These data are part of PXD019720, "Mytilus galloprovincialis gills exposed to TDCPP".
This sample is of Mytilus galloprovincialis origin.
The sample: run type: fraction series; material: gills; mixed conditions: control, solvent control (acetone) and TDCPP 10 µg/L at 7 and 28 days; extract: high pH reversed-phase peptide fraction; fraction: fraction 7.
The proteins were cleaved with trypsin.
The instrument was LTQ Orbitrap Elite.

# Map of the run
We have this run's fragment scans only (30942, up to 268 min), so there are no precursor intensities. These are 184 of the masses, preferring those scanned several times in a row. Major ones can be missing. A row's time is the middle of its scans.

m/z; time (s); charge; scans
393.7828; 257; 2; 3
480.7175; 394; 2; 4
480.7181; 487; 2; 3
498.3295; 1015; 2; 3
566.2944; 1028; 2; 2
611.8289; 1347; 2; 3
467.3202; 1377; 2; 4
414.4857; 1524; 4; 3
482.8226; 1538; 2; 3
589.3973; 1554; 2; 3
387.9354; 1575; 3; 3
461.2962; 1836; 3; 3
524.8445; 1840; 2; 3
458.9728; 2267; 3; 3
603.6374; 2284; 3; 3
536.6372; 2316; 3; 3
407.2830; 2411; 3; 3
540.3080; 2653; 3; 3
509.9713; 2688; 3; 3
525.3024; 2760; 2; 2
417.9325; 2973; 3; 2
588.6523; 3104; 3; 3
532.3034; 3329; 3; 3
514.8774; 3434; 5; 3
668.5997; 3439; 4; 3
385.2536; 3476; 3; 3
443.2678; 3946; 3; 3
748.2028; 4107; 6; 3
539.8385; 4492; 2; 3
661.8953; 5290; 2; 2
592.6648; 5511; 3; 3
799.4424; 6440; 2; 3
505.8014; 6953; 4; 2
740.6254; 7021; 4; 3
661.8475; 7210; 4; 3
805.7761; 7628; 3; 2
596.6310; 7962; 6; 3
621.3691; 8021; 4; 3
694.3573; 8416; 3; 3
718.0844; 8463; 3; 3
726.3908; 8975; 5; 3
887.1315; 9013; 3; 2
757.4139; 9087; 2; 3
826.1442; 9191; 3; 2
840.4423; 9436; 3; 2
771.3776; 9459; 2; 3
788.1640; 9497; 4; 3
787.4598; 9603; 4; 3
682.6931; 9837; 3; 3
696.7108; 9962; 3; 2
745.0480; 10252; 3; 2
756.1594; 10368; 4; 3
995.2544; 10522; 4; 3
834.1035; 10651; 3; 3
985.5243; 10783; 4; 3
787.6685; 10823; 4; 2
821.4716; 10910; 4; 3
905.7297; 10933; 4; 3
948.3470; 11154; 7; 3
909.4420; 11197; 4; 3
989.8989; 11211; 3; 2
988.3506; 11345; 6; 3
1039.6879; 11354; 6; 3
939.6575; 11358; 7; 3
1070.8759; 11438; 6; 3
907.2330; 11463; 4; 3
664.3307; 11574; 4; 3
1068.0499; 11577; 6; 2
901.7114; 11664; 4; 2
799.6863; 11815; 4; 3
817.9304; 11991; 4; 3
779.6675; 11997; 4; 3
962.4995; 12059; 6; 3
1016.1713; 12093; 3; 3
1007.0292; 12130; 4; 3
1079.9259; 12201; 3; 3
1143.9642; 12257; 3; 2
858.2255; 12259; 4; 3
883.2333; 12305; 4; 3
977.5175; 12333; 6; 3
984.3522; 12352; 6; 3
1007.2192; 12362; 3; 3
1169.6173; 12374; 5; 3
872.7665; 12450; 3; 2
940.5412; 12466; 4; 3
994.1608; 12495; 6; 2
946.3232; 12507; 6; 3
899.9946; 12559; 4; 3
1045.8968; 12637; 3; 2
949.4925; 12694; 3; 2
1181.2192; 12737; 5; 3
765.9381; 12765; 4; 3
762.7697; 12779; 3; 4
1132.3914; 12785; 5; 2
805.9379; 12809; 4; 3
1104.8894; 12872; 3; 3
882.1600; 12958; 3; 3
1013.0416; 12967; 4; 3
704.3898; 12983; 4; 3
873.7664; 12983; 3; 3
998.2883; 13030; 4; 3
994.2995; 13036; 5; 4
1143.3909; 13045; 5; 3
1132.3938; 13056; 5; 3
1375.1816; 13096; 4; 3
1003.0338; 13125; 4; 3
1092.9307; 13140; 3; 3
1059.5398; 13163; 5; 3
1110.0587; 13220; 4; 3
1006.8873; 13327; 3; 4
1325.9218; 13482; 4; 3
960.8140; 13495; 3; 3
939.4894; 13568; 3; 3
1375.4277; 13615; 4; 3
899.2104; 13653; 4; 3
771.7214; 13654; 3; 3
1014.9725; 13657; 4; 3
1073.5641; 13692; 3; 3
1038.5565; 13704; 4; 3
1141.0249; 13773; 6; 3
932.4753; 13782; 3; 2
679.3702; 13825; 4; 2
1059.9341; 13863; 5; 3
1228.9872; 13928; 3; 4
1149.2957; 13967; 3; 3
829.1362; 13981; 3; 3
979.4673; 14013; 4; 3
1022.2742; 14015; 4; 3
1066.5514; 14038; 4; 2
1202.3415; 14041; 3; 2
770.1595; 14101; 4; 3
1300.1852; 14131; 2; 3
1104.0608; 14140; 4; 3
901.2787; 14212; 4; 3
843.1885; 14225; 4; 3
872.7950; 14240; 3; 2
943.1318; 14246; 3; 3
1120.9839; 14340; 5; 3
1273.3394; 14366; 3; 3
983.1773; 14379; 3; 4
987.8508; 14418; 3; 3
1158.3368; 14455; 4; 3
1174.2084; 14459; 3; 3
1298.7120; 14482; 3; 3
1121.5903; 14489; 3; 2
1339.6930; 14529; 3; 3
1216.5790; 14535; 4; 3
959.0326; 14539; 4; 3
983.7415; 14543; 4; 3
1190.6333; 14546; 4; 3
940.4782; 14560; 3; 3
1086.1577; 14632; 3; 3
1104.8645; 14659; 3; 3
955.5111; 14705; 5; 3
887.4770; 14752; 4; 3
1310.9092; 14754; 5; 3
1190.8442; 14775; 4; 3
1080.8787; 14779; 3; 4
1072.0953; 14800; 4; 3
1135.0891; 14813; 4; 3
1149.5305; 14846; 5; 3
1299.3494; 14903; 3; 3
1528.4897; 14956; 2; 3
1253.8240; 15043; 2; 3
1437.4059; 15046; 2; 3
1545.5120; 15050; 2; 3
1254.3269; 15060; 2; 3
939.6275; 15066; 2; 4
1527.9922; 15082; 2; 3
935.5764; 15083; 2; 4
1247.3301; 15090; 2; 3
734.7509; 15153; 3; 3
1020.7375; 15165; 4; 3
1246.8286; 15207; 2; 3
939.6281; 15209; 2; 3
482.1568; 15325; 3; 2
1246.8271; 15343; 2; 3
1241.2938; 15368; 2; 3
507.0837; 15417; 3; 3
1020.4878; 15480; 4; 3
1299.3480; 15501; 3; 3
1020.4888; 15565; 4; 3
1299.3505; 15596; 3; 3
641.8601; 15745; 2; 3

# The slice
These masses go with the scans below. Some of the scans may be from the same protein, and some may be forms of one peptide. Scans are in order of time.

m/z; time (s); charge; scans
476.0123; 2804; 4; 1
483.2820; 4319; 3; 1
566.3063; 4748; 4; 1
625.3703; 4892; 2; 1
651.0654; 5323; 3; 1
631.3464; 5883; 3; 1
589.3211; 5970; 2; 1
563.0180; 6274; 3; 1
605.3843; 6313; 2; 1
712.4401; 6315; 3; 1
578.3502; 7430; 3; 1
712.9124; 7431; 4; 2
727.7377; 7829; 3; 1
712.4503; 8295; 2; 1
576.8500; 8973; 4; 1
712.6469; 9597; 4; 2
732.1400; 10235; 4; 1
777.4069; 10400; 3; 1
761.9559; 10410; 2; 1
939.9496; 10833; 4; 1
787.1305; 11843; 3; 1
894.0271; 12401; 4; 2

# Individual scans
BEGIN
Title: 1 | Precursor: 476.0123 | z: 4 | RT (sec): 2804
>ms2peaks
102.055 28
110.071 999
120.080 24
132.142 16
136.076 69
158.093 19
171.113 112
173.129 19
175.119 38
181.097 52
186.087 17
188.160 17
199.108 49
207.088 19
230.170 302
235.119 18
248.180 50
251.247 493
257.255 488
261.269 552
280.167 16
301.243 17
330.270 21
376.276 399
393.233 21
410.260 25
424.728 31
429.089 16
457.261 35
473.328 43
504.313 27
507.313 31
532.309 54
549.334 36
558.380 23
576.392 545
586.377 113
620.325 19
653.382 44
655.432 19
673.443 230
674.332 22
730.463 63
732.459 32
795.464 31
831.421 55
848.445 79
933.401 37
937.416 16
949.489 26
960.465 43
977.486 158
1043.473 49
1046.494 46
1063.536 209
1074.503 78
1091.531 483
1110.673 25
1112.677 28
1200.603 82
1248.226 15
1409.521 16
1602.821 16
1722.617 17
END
Assignment: [TMT6plex]-YRPSDENHPTVK[TMT6plex] (0.99)
From: Phospholysine phosphohistidine inorganic pyrophosphate phosphatase (MGAL_10B037942, A0A8B6H5G3)
What each peak is:
102.055: immonium E
110.071: immonium H
136.076: immonium Y
171.113: PT-CO internal
181.097: PT-H2O internal
199.108: PT internal
230.170: whole tag
235.119: HP internal
376.276: y1
393.233: b1
424.728: b5^2
532.309: b2-NH3
549.334: b2
558.380: y3-H2O
576.392: y3
655.432: y4-H2O
673.443: y4
831.421: b5-NH3
848.445: b5
949.489: a6
960.465: b6-NH3
977.486: b6
1063.536: a7
1074.503: b7-NH3
1091.531: b7

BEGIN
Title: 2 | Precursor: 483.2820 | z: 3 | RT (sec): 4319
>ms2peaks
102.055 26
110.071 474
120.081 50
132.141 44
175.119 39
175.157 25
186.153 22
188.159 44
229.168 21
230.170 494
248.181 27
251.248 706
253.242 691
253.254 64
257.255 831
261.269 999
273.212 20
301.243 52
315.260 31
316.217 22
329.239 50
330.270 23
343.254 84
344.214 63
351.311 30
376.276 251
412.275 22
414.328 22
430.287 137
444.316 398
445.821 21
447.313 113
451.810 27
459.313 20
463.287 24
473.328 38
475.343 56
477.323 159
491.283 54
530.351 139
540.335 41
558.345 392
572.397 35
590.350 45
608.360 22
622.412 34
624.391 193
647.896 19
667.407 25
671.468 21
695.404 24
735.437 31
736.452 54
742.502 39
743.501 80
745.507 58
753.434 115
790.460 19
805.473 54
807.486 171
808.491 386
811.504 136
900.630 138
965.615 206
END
Assignment: [TMT6plex]-ISQHEFTK[TMT6plex] (0.99)
From: SMP-30/Gluconolactonase/LRE-like region domain-containing protein (MGAL_10B031024, A0A8B6E582)
What each peak is:
102.055: immonium E
110.071: immonium H
120.081: immonium F
230.170: whole tag
315.260: a1
343.254: b1
376.276: y1
412.275: b2-H2O
430.287: b2
459.313: y2-H2O
477.323: y2
530.351: a3
540.335: b3-H2O
558.345: b3
624.391: y3
667.407: a4
695.404: b4
753.434: y4

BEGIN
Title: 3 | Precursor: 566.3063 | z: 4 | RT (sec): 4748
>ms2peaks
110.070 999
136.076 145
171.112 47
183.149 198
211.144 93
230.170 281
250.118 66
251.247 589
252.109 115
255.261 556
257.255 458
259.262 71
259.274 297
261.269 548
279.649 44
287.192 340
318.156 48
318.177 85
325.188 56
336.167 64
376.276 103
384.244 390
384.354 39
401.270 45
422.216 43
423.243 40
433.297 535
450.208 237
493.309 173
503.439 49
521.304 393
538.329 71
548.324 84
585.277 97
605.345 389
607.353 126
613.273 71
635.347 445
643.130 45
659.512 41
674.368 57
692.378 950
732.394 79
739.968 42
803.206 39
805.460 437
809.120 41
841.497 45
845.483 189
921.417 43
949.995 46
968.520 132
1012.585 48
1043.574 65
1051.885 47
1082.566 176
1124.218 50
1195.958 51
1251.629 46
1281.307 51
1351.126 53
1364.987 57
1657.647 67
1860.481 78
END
Assignment: [TMT6plex]-GPHNPIPTHNYLSGDGK[TMT6plex] (0.99)
From: Uncharacterized protein (MGAL_10B070356, A0A8B6F9E0)
What each peak is:
110.070: immonium H
136.076: immonium Y
183.149: PI-CO internal
211.144: PI internal
230.170: whole tag
252.109: HN internal
287.192: b1
318.156: PTH-H2O internal
318.177: b4^2
325.188: NPI internal
336.167: PTH internal
376.276: y1
384.244: b2
423.243: b6^2
433.297: y2
450.208: PTHN internal
493.309: a3
521.304: b3
548.324: y3
605.345: y4
607.353: a4
613.273: PTHNY internal
635.347: b4
674.368: y5-H2O
692.378: y5
732.394: b5
805.460: y6
845.483: b6
968.520: y7
1043.574: b8
1082.566: y8

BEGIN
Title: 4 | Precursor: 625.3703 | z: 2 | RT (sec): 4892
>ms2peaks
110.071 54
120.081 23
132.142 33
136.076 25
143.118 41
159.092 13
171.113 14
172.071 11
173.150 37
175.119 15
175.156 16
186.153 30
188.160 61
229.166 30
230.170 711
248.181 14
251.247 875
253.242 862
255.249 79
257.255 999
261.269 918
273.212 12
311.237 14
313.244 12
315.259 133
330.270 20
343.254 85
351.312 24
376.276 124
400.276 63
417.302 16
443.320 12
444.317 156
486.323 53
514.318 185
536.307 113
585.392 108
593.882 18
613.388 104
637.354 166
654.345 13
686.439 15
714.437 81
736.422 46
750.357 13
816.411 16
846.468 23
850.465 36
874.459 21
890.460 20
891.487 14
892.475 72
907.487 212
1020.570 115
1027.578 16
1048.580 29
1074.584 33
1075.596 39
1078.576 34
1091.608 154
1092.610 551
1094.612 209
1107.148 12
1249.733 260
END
Assignment: [TMT6plex]-LGNVTC[Carbamidomethyl]K[TMT6plex] (0.99)
From: Tyrosine--tRNA ligase (MGAL_10B057028, A0A8B6CQ86)
What each peak is:
230.170: whole tag
315.259: a1
343.254: b1
376.276: y1
400.276: b2
486.323: a3
514.318: b3
536.307: y2
585.392: a4
613.388: b4
637.354: y3
686.439: a5
714.437: b5
736.422: y4
846.468: a6
850.465: y5
874.459: b6
890.460: y6-NH3
907.487: y6
1249.733: p

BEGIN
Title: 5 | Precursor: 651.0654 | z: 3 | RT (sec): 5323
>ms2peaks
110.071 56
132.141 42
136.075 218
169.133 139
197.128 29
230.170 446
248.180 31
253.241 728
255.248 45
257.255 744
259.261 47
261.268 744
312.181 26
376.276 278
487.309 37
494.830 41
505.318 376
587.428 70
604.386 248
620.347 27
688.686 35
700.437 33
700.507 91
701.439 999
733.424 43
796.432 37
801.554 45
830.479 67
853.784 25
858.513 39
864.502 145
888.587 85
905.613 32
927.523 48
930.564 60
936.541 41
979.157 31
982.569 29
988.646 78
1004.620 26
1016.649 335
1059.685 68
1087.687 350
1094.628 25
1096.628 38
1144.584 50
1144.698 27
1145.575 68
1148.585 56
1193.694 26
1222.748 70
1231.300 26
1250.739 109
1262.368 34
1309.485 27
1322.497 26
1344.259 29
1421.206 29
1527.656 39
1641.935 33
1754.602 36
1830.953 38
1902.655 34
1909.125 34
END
Assignment: [TMT6plex]-K[TMT6plex]LTSQAYPVEK[TMT6plex] (0.99)
From: Tyrosine--tRNA ligase (MGAL_10B057028, A0A8B6CQ86)
What each peak is:
136.075: immonium Y
169.133: PV-CO internal
197.128: PV internal
230.170: whole tag
376.276: y1
487.309: y2-H2O
505.318: y2
587.428: b1
604.386: y3
700.507: b2
701.439: y4
801.554: b3
864.502: y5
888.587: b4
1016.649: b5
1059.685: a6
1087.687: b6
1222.748: a7
1250.739: b7

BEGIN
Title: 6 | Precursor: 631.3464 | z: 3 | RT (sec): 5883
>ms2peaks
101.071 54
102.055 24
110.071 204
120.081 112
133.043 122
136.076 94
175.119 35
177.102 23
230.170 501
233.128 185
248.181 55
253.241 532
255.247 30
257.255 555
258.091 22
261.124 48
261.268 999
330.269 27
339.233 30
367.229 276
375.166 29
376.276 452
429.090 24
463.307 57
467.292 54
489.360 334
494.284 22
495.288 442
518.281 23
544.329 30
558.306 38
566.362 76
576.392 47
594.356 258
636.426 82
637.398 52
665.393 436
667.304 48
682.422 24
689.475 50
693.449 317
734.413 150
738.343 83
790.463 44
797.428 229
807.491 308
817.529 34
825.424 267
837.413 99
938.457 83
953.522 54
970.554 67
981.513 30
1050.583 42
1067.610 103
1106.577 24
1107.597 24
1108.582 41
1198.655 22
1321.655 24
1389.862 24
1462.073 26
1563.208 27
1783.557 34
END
Assignment: [TMT6plex]-HQVAC[Carbamidomethyl]PYNGFLK[TMT6plex] (0.99)
From: Uncharacterized protein (MGAL_10B030133, A0A8B6GHG6)
What each peak is:
101.071: immonium Q
110.071: immonium H
120.081: immonium F
133.043: immonium C(cam)
136.076: immonium Y
230.170: whole tag
233.128: PY-CO internal
258.091: C[Carbamidomethyl]P internal
261.124: PY internal
339.233: a1
367.229: b1
375.166: PYN internal
376.276: y1
467.292: a2
489.360: y2
495.288: b2
566.362: a3
594.356: b3
636.426: y3
637.398: a4
665.393: b4
693.449: y4
790.463: y5-NH3
797.428: a5
807.491: y5
825.424: b5
953.522: y6-NH3
970.554: y6
1050.583: y7-NH3
1067.610: y7

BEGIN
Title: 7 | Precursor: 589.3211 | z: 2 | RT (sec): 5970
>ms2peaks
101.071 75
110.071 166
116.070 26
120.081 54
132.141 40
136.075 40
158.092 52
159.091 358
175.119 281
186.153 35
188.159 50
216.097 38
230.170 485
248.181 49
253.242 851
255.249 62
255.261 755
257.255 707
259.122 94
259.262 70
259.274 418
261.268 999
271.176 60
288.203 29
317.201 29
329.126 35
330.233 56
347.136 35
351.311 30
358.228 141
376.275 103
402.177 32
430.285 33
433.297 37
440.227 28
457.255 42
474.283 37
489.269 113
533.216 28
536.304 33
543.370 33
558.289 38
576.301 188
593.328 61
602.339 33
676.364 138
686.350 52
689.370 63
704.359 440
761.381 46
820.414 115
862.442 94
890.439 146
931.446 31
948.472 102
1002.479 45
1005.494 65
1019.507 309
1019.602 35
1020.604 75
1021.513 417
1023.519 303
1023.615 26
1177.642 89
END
Assignment: [TMT6plex]-QMSQWIR (0.99)
From: Prostaglandin reductase 1 (MGAL_10B049295, A0A8B6GK88)
What each peak is:
101.071: immonium Q
158.092: y1-NH3
159.091: immonium W
175.119: y1
230.170: whole tag
271.176: y2-NH3
288.203: y2
329.126: MSQ-H2O internal
330.233: a1
347.136: MSQ internal
358.228: b1
402.177: SQW internal
457.255: y3-NH3
474.283: y3
489.269: b2
533.216: MSQW internal
558.289: b3-H2O
576.301: b3
602.339: y4
676.364: a4
686.350: b4-H2O
689.370: y5
704.359: b4
820.414: y6
862.442: a5
890.439: b5

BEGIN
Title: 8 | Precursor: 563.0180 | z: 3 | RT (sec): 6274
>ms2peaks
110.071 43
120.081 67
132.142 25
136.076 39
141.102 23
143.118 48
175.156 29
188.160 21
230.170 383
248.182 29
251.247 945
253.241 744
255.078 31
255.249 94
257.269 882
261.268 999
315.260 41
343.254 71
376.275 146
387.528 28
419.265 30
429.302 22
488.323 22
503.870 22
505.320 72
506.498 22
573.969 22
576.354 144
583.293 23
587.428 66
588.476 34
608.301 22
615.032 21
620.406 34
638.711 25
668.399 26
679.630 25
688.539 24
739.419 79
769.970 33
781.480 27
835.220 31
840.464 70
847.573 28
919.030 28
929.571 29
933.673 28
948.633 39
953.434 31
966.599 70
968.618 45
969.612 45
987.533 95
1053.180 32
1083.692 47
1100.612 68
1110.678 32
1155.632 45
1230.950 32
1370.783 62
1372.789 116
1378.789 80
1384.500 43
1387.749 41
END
Assignment: [TMT6plex]-K[TMT6plex]IFTYAEK[TMT6plex] (0.90)
From: Tyrosine--tRNA ligase (MGAL_10B057028, A0A8B6CQ86)
What each peak is:
120.081: immonium F
136.076: immonium Y
230.170: whole tag
376.275: y1
505.320: y2
576.354: y3
587.428: b1
739.419: y4
840.464: y5
847.573: b3
948.633: b4
987.533: y6
1100.612: y7

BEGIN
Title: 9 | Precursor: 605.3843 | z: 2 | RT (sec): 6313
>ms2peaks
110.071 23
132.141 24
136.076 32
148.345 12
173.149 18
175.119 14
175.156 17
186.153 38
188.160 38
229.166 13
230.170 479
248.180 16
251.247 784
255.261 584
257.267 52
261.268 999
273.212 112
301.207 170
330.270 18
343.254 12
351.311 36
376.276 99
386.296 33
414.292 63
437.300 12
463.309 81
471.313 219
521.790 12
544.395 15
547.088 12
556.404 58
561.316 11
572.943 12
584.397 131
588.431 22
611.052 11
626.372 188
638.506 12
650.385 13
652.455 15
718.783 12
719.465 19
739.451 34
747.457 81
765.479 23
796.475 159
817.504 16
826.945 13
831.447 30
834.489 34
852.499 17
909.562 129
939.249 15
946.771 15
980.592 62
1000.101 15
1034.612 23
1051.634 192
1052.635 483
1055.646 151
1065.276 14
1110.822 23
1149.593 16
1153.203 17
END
Assignment: [TMT6plex]-ALGIYSK[TMT6plex] (0.99)
From: Uncharacterized protein (MGAL_10B062866, A0A8B6F4J1)
What each peak is:
136.076: immonium Y
230.170: whole tag
273.212: a1
301.207: b1
376.276: y1
386.296: a2
414.292: b2
463.309: y2
471.313: b3
556.404: a4
584.397: b4
626.372: y3
719.465: a5
739.451: y4
747.457: b5
796.475: y5
834.489: b6
909.562: y6

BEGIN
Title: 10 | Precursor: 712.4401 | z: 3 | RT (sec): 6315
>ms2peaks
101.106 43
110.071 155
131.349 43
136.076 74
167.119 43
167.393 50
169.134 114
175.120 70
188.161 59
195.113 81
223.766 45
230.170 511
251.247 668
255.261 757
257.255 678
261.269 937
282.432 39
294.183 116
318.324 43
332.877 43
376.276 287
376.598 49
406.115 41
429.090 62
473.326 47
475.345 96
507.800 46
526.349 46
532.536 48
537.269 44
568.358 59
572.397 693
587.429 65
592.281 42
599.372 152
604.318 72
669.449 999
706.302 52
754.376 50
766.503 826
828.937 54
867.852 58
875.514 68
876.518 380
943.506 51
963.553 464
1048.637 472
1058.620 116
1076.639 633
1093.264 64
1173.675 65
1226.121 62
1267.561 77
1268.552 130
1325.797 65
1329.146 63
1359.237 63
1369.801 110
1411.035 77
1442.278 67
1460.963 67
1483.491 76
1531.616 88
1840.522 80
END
Assignment: [TMT6plex]-K[TMT6plex]SSDSLPPVPPPVK[TMT6plex] (0.99)
From: Lymphocyte cytosolic protein 2 (MGAL_10B042320, A0A8B6F2K2)
What each peak is:
167.119: PP-CO internal
195.113: PP internal
230.170: whole tag
294.183: PPV internal
376.276: y1
475.345: y2
572.397: y3
587.429: b1
669.449: y4
766.503: y5
876.518: b4
963.553: b5
1048.637: a6
1058.620: b6-H2O
1076.639: b6
1369.801: b9

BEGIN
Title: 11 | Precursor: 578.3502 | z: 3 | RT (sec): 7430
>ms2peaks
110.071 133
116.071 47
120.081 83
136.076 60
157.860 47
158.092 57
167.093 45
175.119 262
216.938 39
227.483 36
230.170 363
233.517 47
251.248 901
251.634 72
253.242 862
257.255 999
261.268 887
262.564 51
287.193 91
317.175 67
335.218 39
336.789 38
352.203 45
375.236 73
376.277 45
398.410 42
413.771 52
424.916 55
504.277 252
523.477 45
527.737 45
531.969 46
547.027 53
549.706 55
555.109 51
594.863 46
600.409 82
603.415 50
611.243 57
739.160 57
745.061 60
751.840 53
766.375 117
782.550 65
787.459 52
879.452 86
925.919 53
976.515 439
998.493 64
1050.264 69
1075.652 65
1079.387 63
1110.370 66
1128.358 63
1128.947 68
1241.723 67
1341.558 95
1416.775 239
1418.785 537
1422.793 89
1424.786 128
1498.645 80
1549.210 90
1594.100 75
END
Assignment: [TMT6plex]-GLK[TMT6plex]PIFDESIR (0.99)
From: Ras-related C3 botulinum toxin substrate 1 (MGAL_10B040948, A0A8B6CHU5)
What each peak is:
120.081: immonium F
158.092: y1-NH3
175.119: y1
230.170: whole tag
287.193: b1
375.236: y3
504.277: y4
766.375: y6
879.452: y7
976.515: y8

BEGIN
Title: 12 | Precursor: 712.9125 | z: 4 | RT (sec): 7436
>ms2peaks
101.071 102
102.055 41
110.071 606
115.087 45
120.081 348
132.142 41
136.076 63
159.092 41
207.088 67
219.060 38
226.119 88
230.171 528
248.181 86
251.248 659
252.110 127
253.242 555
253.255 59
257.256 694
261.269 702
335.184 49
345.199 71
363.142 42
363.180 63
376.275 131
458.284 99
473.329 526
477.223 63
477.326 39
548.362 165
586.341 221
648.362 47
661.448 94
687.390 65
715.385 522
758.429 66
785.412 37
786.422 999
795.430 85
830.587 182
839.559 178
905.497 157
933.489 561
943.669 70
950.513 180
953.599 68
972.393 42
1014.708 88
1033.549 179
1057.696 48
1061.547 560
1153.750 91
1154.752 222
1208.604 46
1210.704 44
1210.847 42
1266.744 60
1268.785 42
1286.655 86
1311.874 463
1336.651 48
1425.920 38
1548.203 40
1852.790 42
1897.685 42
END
Assignment: [TMT6plex]-DLQEAFQPQHNPSLALK[TMT6plex]PK[TMT6plex] (0.99)
From: Caspase 7 (MGAL_10B031483, A0A8B6CH59)
What each peak is:
101.071: immonium Q
102.055: immonium E
110.071: immonium H
120.081: immonium F
226.119: QP internal
230.171: whole tag
252.110: HN internal
345.199: b1
363.180: PQH internal
376.275: y1
458.284: b2
473.329: y2
477.223: PQHN internal
586.341: b3
687.390: a4
715.385: b4
758.429: a5
786.422: b5
830.587: y3
839.559: PSLALK[TMT6plex] internal
905.497: a6
933.489: b6
943.669: y4
1014.708: y5
1033.549: a7
1061.547: b7
1286.655: b9
1311.874: y8
1425.920: y9

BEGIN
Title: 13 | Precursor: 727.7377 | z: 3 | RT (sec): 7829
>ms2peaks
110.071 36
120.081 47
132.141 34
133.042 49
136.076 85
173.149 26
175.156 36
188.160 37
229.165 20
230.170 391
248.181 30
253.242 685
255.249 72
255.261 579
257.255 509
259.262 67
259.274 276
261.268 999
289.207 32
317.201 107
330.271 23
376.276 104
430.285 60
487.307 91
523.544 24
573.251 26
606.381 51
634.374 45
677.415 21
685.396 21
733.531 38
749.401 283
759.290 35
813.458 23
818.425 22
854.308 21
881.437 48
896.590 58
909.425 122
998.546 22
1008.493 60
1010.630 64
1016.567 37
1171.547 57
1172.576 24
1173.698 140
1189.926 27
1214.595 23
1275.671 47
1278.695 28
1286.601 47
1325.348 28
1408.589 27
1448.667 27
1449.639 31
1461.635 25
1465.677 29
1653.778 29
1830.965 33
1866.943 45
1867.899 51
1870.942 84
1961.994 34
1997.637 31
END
Assignment: [TMT6plex]-SLGFDC[Carbamidomethyl]VYNYK[TMT6plex]K[TMT6plex] (0.99)
From: Prostaglandin reductase 1 (MGAL_10B049295, A0A8B6GK88)
What each peak is:
120.081: immonium F
133.042: immonium C(cam)
136.076: immonium Y
230.170: whole tag
289.207: a1
317.201: b1
376.276: y1
430.285: b2
487.307: b3
606.381: a4
634.374: b4
733.531: y2
749.401: b5
881.437: a6
896.590: y3
909.425: b6
1008.493: b7
1010.630: y4
1171.547: b8
1173.698: y5
1448.667: b10

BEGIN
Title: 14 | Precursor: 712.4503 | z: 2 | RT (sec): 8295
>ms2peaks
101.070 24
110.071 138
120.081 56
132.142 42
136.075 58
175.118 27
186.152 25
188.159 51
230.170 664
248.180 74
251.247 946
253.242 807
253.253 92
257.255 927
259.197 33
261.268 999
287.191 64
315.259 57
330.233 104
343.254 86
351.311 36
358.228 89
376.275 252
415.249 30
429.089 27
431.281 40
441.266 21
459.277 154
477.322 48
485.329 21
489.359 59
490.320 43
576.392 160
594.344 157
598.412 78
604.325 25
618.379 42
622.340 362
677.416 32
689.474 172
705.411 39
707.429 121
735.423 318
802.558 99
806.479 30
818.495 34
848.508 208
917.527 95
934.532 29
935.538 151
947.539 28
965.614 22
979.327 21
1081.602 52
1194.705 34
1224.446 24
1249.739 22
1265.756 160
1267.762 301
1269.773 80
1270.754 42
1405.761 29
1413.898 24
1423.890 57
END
Assignment: [TMT6plex]-GATYILSIK[TMT6plex] (0.99)
From: Phosphoinositide phospholipase C (MGAL_10B063215, A0A8B6GJX6)
What each peak is:
136.075: immonium Y
230.170: whole tag
259.197: a1
287.191: b1
330.233: a2
358.228: b2
376.275: y1
431.281: a3
441.266: b3-H2O
459.277: b3
489.359: y2
576.392: y3
594.344: a4
604.325: b4-H2O
622.340: b4
689.474: y4
707.429: a5
735.423: b5
802.558: y5
848.508: b6
917.527: b7-H2O
935.538: b7
965.614: y6
1423.890: p

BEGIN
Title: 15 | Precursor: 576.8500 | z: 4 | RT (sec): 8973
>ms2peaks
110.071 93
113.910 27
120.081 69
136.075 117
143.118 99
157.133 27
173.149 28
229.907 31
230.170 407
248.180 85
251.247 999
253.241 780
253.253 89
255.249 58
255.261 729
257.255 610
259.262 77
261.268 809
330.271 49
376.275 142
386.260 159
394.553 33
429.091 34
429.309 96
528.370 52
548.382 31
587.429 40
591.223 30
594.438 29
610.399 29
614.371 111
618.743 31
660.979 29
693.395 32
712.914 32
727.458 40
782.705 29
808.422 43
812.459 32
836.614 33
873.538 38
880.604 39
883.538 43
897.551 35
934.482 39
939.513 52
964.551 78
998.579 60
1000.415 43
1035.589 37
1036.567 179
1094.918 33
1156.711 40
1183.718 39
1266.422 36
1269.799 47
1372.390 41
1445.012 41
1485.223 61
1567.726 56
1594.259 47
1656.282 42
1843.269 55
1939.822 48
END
Assignment: [TMT6plex]-K[TMT6plex]FDDAIEFFK[TMT6plex]K[TMT6plex] (0.90)
From: Uncharacterized protein (MGAL_10B053203, A0A8B6FKL3)
What each peak is:
120.081: immonium F
230.170: whole tag
376.275: y1
587.429: b1
880.604: y3
964.551: b4
1035.589: b5
1156.711: y5
1269.799: y6

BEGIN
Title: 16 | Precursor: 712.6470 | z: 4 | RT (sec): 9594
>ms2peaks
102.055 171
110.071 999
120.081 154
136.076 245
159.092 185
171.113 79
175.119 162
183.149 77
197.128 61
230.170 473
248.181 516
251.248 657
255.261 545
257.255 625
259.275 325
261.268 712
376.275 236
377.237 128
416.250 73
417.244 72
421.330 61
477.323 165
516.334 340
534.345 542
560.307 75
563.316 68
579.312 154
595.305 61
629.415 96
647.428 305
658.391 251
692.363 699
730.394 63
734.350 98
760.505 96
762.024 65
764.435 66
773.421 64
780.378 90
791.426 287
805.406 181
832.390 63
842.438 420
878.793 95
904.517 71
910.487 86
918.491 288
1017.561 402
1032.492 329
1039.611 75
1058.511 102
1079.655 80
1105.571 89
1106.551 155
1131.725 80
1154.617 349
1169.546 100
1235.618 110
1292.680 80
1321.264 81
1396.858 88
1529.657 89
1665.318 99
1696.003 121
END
Assignment: [TMT6plex]-WYPEIVHHC[Carbamidomethyl]PDTPIILIGTK[TMT6plex] (0.99)
From: Ras-related C3 botulinum toxin substrate 1 (MGAL_10B040948, A0A8B6CHU5)
What each peak is:
102.055: immonium E
110.071: immonium H
136.076: immonium Y
159.092: immonium W
230.170: whole tag
376.275: y1
416.250: b1
477.323: y2
516.334: y3-H2O
534.345: y3
579.312: b2
629.415: y4-H2O
647.428: y4
760.505: y5
805.406: b4
832.390: b11^2
918.491: b5
1017.561: b6
1154.617: b7
1396.858: y11

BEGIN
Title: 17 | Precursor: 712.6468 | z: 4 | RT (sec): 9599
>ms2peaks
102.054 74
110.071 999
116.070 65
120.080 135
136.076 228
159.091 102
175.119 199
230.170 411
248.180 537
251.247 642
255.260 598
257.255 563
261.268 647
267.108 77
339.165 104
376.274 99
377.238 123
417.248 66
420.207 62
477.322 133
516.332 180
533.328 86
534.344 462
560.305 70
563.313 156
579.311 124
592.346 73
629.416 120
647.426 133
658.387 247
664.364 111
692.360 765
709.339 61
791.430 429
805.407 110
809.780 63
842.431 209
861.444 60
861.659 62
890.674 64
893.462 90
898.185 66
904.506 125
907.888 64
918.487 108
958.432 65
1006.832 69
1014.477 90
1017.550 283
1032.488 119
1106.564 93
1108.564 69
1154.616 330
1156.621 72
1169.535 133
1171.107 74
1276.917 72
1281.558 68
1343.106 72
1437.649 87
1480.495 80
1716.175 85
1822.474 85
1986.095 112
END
Same precursor as scan 16 and at about the same time. Recurring here: scan 16's b4, b5, b6, b7, y1, y2, y3 and y4.
Assignment: [TMT6plex]-WYPEIVHHC[Carbamidomethyl]PDTPIILIGTK[TMT6plex] (0.90)
From: Ras-related C3 botulinum toxin substrate 1 (MGAL_10B040948, A0A8B6CHU5)
What each peak is:
102.054: immonium E
110.071: immonium H
136.076: immonium Y
159.091: immonium W
230.170: whole tag
376.274: y1
477.322: y2
516.332: y3-H2O
534.344: y3
579.311: b2
629.416: y4-H2O
647.426: y4
805.407: b4
918.487: b5
1017.550: b6
1154.616: b7

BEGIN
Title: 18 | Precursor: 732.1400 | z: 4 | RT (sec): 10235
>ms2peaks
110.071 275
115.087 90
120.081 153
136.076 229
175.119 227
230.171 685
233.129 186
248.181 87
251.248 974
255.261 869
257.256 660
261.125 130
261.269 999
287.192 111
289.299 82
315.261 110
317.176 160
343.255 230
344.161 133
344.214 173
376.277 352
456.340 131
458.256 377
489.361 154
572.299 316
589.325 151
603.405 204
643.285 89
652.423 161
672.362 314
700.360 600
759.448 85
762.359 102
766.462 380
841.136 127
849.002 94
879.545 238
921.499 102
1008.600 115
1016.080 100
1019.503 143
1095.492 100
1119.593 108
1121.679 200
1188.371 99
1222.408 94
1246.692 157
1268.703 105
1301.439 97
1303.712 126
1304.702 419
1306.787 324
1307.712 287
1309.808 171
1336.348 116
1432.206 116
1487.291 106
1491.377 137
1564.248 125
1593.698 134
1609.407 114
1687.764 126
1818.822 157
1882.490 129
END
Assignment: [TMT6plex]-GGNNQPYTLMVLYNDHIYNLK[TMT6plex] (0.99)
From: Lymphocyte cytosolic protein 2 (MGAL_10B042320, A0A8B6F2K2)
What each peak is:
110.071: immonium H
136.076: immonium Y
230.171: whole tag
287.192: b1
344.214: b2
376.277: y1
458.256: b3
489.361: y2
572.299: b4
603.405: y3
672.362: a5
700.360: b5
766.462: y4
879.545: y5

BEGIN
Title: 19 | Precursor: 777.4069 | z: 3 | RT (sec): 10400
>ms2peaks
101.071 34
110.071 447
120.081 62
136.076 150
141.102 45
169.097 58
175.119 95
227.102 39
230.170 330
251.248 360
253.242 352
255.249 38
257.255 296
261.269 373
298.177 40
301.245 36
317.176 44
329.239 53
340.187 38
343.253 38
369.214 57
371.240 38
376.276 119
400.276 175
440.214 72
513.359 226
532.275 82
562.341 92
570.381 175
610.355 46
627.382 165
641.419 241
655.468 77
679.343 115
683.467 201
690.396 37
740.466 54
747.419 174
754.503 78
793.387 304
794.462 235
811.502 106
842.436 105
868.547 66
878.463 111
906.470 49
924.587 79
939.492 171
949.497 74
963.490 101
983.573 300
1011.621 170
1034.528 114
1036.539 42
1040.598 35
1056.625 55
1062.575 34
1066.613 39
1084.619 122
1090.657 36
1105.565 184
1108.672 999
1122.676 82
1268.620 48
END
Assignment: [TMT6plex]-AC[Carbamidomethyl]AFNLGAAYIAMGQGEK[TMT6plex] (0.99)
From: Uncharacterized protein (MGAL_10B053203, A0A8B6FKL3)
What each peak is:
101.071: immonium Q
120.081: immonium F
136.076: immonium Y
230.170: whole tag
376.276: y1
532.275: b3
562.341: y3
679.343: b4
690.396: y4
747.419: y5
793.387: b5
878.463: y6
906.470: b6
949.497: y7
963.490: b7
1034.528: b8
1062.575: y8
1105.565: b9
1268.620: b10

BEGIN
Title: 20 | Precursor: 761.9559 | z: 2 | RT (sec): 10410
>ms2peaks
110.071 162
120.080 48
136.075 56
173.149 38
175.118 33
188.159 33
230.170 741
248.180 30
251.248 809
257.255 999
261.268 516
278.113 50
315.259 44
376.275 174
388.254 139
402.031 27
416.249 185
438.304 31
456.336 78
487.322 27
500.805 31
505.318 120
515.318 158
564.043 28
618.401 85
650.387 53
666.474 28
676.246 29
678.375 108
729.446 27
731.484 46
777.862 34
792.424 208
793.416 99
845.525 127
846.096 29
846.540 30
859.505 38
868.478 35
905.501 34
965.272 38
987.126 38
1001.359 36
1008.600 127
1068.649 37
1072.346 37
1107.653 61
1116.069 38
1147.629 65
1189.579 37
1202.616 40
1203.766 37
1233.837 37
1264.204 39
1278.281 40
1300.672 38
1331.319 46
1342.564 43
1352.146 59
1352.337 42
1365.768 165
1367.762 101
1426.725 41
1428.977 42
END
Assignment: [TMT6plex]-WVYNILEK[TMT6plex] (0.99)
From: m7GpppX diphosphatase (MGAL_10B072786, A0A8B6EXJ9)
What each peak is:
136.075: immonium Y
230.170: whole tag
376.275: y1
388.254: a1
416.249: b1
487.322: a2
505.318: y2
515.318: b2
618.401: y3
650.387: a3
678.375: b3
731.484: y4
792.424: b4
845.525: y5
905.501: b5
1008.600: y6
1107.653: y7
1147.629: b7

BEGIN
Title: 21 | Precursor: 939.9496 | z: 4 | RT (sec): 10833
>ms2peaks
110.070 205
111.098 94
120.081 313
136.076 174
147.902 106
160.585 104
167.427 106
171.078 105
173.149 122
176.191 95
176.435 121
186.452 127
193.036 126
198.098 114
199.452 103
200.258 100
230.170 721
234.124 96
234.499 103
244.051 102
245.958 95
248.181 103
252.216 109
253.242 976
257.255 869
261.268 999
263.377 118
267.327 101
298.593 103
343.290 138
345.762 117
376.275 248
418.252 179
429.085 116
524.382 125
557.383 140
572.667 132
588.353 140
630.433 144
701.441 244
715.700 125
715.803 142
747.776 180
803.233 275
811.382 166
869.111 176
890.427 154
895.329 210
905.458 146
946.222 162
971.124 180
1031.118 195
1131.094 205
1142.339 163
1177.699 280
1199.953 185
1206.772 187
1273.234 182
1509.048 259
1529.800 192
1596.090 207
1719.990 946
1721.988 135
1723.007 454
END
Assignment: no reliable match

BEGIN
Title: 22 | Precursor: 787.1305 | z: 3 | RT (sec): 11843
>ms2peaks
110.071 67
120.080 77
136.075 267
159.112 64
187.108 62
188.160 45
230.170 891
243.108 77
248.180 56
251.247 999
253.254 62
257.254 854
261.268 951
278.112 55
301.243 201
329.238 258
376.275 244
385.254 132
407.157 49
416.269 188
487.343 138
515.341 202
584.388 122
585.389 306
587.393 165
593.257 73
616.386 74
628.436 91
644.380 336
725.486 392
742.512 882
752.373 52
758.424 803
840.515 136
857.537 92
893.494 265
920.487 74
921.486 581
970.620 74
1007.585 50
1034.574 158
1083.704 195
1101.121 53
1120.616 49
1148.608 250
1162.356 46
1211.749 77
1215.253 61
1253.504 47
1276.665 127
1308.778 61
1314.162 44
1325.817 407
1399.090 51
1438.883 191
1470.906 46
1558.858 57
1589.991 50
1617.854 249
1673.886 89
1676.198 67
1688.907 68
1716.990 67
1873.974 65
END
Assignment: [TMT6plex]-VSVENYLNQLLDPIRK[TMT6plex] (0.99)
From: Tyrosine--tRNA ligase (MGAL_10B057028, A0A8B6CQ86)
What each peak is:
136.075: immonium Y
159.112: SV-CO internal
187.108: SV internal
230.170: whole tag
243.108: NQ internal
278.112: NY internal
301.243: a1
329.238: b1
376.275: y1
407.157: ENY internal
416.269: b2
487.343: a3
515.341: b3
616.386: a4
628.436: y3-NH3
644.380: b4
725.486: y4-NH3
742.512: y4
758.424: b5
840.515: y5-NH3
857.537: y5
893.494: a6
921.486: b6
970.620: y6
1034.574: b7
1083.704: y7
1120.616: a8
1148.608: b8
1276.665: b9
1308.778: y9-NH3
1325.817: y9
1438.883: y10
1617.854: b12

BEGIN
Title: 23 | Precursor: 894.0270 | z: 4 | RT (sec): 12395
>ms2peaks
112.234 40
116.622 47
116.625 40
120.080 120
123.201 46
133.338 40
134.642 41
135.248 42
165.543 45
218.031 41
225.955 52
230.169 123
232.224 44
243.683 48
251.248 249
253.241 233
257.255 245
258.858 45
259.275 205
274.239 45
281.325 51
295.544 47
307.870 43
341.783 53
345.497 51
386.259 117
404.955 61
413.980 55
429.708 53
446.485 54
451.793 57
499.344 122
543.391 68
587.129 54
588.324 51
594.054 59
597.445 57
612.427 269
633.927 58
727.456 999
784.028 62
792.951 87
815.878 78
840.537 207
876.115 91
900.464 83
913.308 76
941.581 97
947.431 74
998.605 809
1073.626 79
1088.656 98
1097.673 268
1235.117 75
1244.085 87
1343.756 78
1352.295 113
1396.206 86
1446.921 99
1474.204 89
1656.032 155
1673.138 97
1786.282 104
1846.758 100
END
Assignment: [TMT6plex]-GVLLDITGVLFESGASEPIK[TMT6plex]GSVEAIK[TMT6plex]R (0.90)
From: Phospholysine phosphohistidine inorganic pyrophosphate phosphatase (MGAL_10B037942, A0A8B6H5G3)
What each peak is:
120.080: immonium F
230.169: whole tag
386.259: b2
499.344: b3
612.427: b4
727.456: b5
840.537: b6
941.581: b7
998.605: b8
1088.656: y8
1097.673: b9
1656.032: y11

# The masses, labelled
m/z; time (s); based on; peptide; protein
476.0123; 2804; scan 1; [TMT6plex]-YRPSDENHPTVK[TMT6plex]; Phospholysine phosphohistidine inorganic pyrophosphate phosphatase (A0A8B6H5G3)
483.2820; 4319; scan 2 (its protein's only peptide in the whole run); [TMT6plex]-ISQHEFTK[TMT6plex]; SMP-30/Gluconolactonase/LRE-like region domain-containing protein (A0A8B6E582) (rests on one peptide)
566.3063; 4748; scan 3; [TMT6plex]-GPHNPIPTHNYLSGDGK[TMT6plex]; Uncharacterized protein (A0A8B6F9E0)
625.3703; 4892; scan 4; [TMT6plex]-LGNVTC[Carbamidomethyl]K[TMT6plex]; Tyrosine--tRNA ligase (A0A8B6CQ86)
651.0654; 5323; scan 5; [TMT6plex]-K[TMT6plex]LTSQAYPVEK[TMT6plex]; Tyrosine--tRNA ligase (A0A8B6CQ86)
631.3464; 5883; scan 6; [TMT6plex]-HQVAC[Carbamidomethyl]PYNGFLK[TMT6plex]; Uncharacterized protein (A0A8B6GHG6)
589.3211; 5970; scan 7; [TMT6plex]-QMSQWIR; Prostaglandin reductase 1 (A0A8B6GK88)
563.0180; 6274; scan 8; [TMT6plex]-K[TMT6plex]IFTYAEK[TMT6plex]; Tyrosine--tRNA ligase (A0A8B6CQ86)
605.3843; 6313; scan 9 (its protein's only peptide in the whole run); [TMT6plex]-ALGIYSK[TMT6plex]; Uncharacterized protein (A0A8B6F4J1) (rests on one peptide)
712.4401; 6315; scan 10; [TMT6plex]-K[TMT6plex]SSDSLPPVPPPVK[TMT6plex]; Lymphocyte cytosolic protein 2 (A0A8B6F2K2)
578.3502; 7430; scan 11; [TMT6plex]-GLK[TMT6plex]PIFDESIR; Ras-related C3 botulinum toxin substrate 1 (A0A8B6CHU5)
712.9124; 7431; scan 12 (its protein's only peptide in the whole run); [TMT6plex]-DLQEAFQPQHNPSLALK[TMT6plex]PK[TMT6plex]; Caspase 7 (A0A8B6CH59) (rests on one peptide)
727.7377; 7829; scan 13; [TMT6plex]-SLGFDC[Carbamidomethyl]VYNYK[TMT6plex]K[TMT6plex]; Prostaglandin reductase 1 (A0A8B6GK88)
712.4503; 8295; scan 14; [TMT6plex]-GATYILSIK[TMT6plex]; Phosphoinositide phospholipase C (A0A8B6GJX6)
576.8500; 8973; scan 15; [TMT6plex]-K[TMT6plex]FDDAIEFFK[TMT6plex]K[TMT6plex]; Uncharacterized protein (A0A8B6FKL3)
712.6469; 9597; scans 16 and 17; [TMT6plex]-WYPEIVHHC[Carbamidomethyl]PDTPIILIGTK[TMT6plex]; Ras-related C3 botulinum toxin substrate 1 (A0A8B6CHU5)
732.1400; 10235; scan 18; [TMT6plex]-GGNNQPYTLMVLYNDHIYNLK[TMT6plex]; Lymphocyte cytosolic protein 2 (A0A8B6F2K2)
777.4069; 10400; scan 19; [TMT6plex]-AC[Carbamidomethyl]AFNLGAAYIAMGQGEK[TMT6plex]; Uncharacterized protein (A0A8B6FKL3)
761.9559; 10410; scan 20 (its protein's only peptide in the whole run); [TMT6plex]-WVYNILEK[TMT6plex]; m7GpppX diphosphatase (A0A8B6EXJ9) (rests on one peptide)
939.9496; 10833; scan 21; unlabelled; -
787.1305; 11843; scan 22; [TMT6plex]-VSVENYLNQLLDPIRK[TMT6plex]; Tyrosine--tRNA ligase (A0A8B6CQ86)
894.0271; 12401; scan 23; [TMT6plex]-GVLLDITGVLFESGASEPIK[TMT6plex]GSVEAIK[TMT6plex]R; Phospholysine phosphohistidine inorganic pyrophosphate phosphatase (A0A8B6H5G3)

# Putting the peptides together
- Scans 1 and 23: 2 peptides of Phospholysine phosphohistidine inorganic pyrophosphate phosphatase (MGAL_10B037942, A0A8B6H5G3). These scans cover residues 9-36 and 232-243 of its 261 residues.
- Scans 4, 5, 8 and 22: 4 peptides of Tyrosine--tRNA ligase (MGAL_10B057028, A0A8B6CQ86). These scans cover residues 193-200, 316-331, 340-350 and 515-521 of its 529 residues.
- Scans 7 and 13: 2 peptides of Prostaglandin reductase 1 (MGAL_10B049295, A0A8B6GK88). These scans cover residues 183-194 and 283-289 of its 326 residues.
- Scans 10 and 18: 2 peptides of Lymphocyte cytosolic protein 2 (MGAL_10B042320, A0A8B6F2K2). These scans cover residues 400-413 and 509-529 of its 585 residues.
- Scans 11, 16 and 17: 2 peptides of Ras-related C3 botulinum toxin substrate 1 (MGAL_10B040948, A0A8B6CHU5). These scans cover residues 1-20 and 68-78 of its 97 residues.
- Scans 15 and 19: 2 peptides of Uncharacterized protein (MGAL_10B053203, A0A8B6FKL3). These scans cover residues 58-75 and 351-361 of its 805 residues.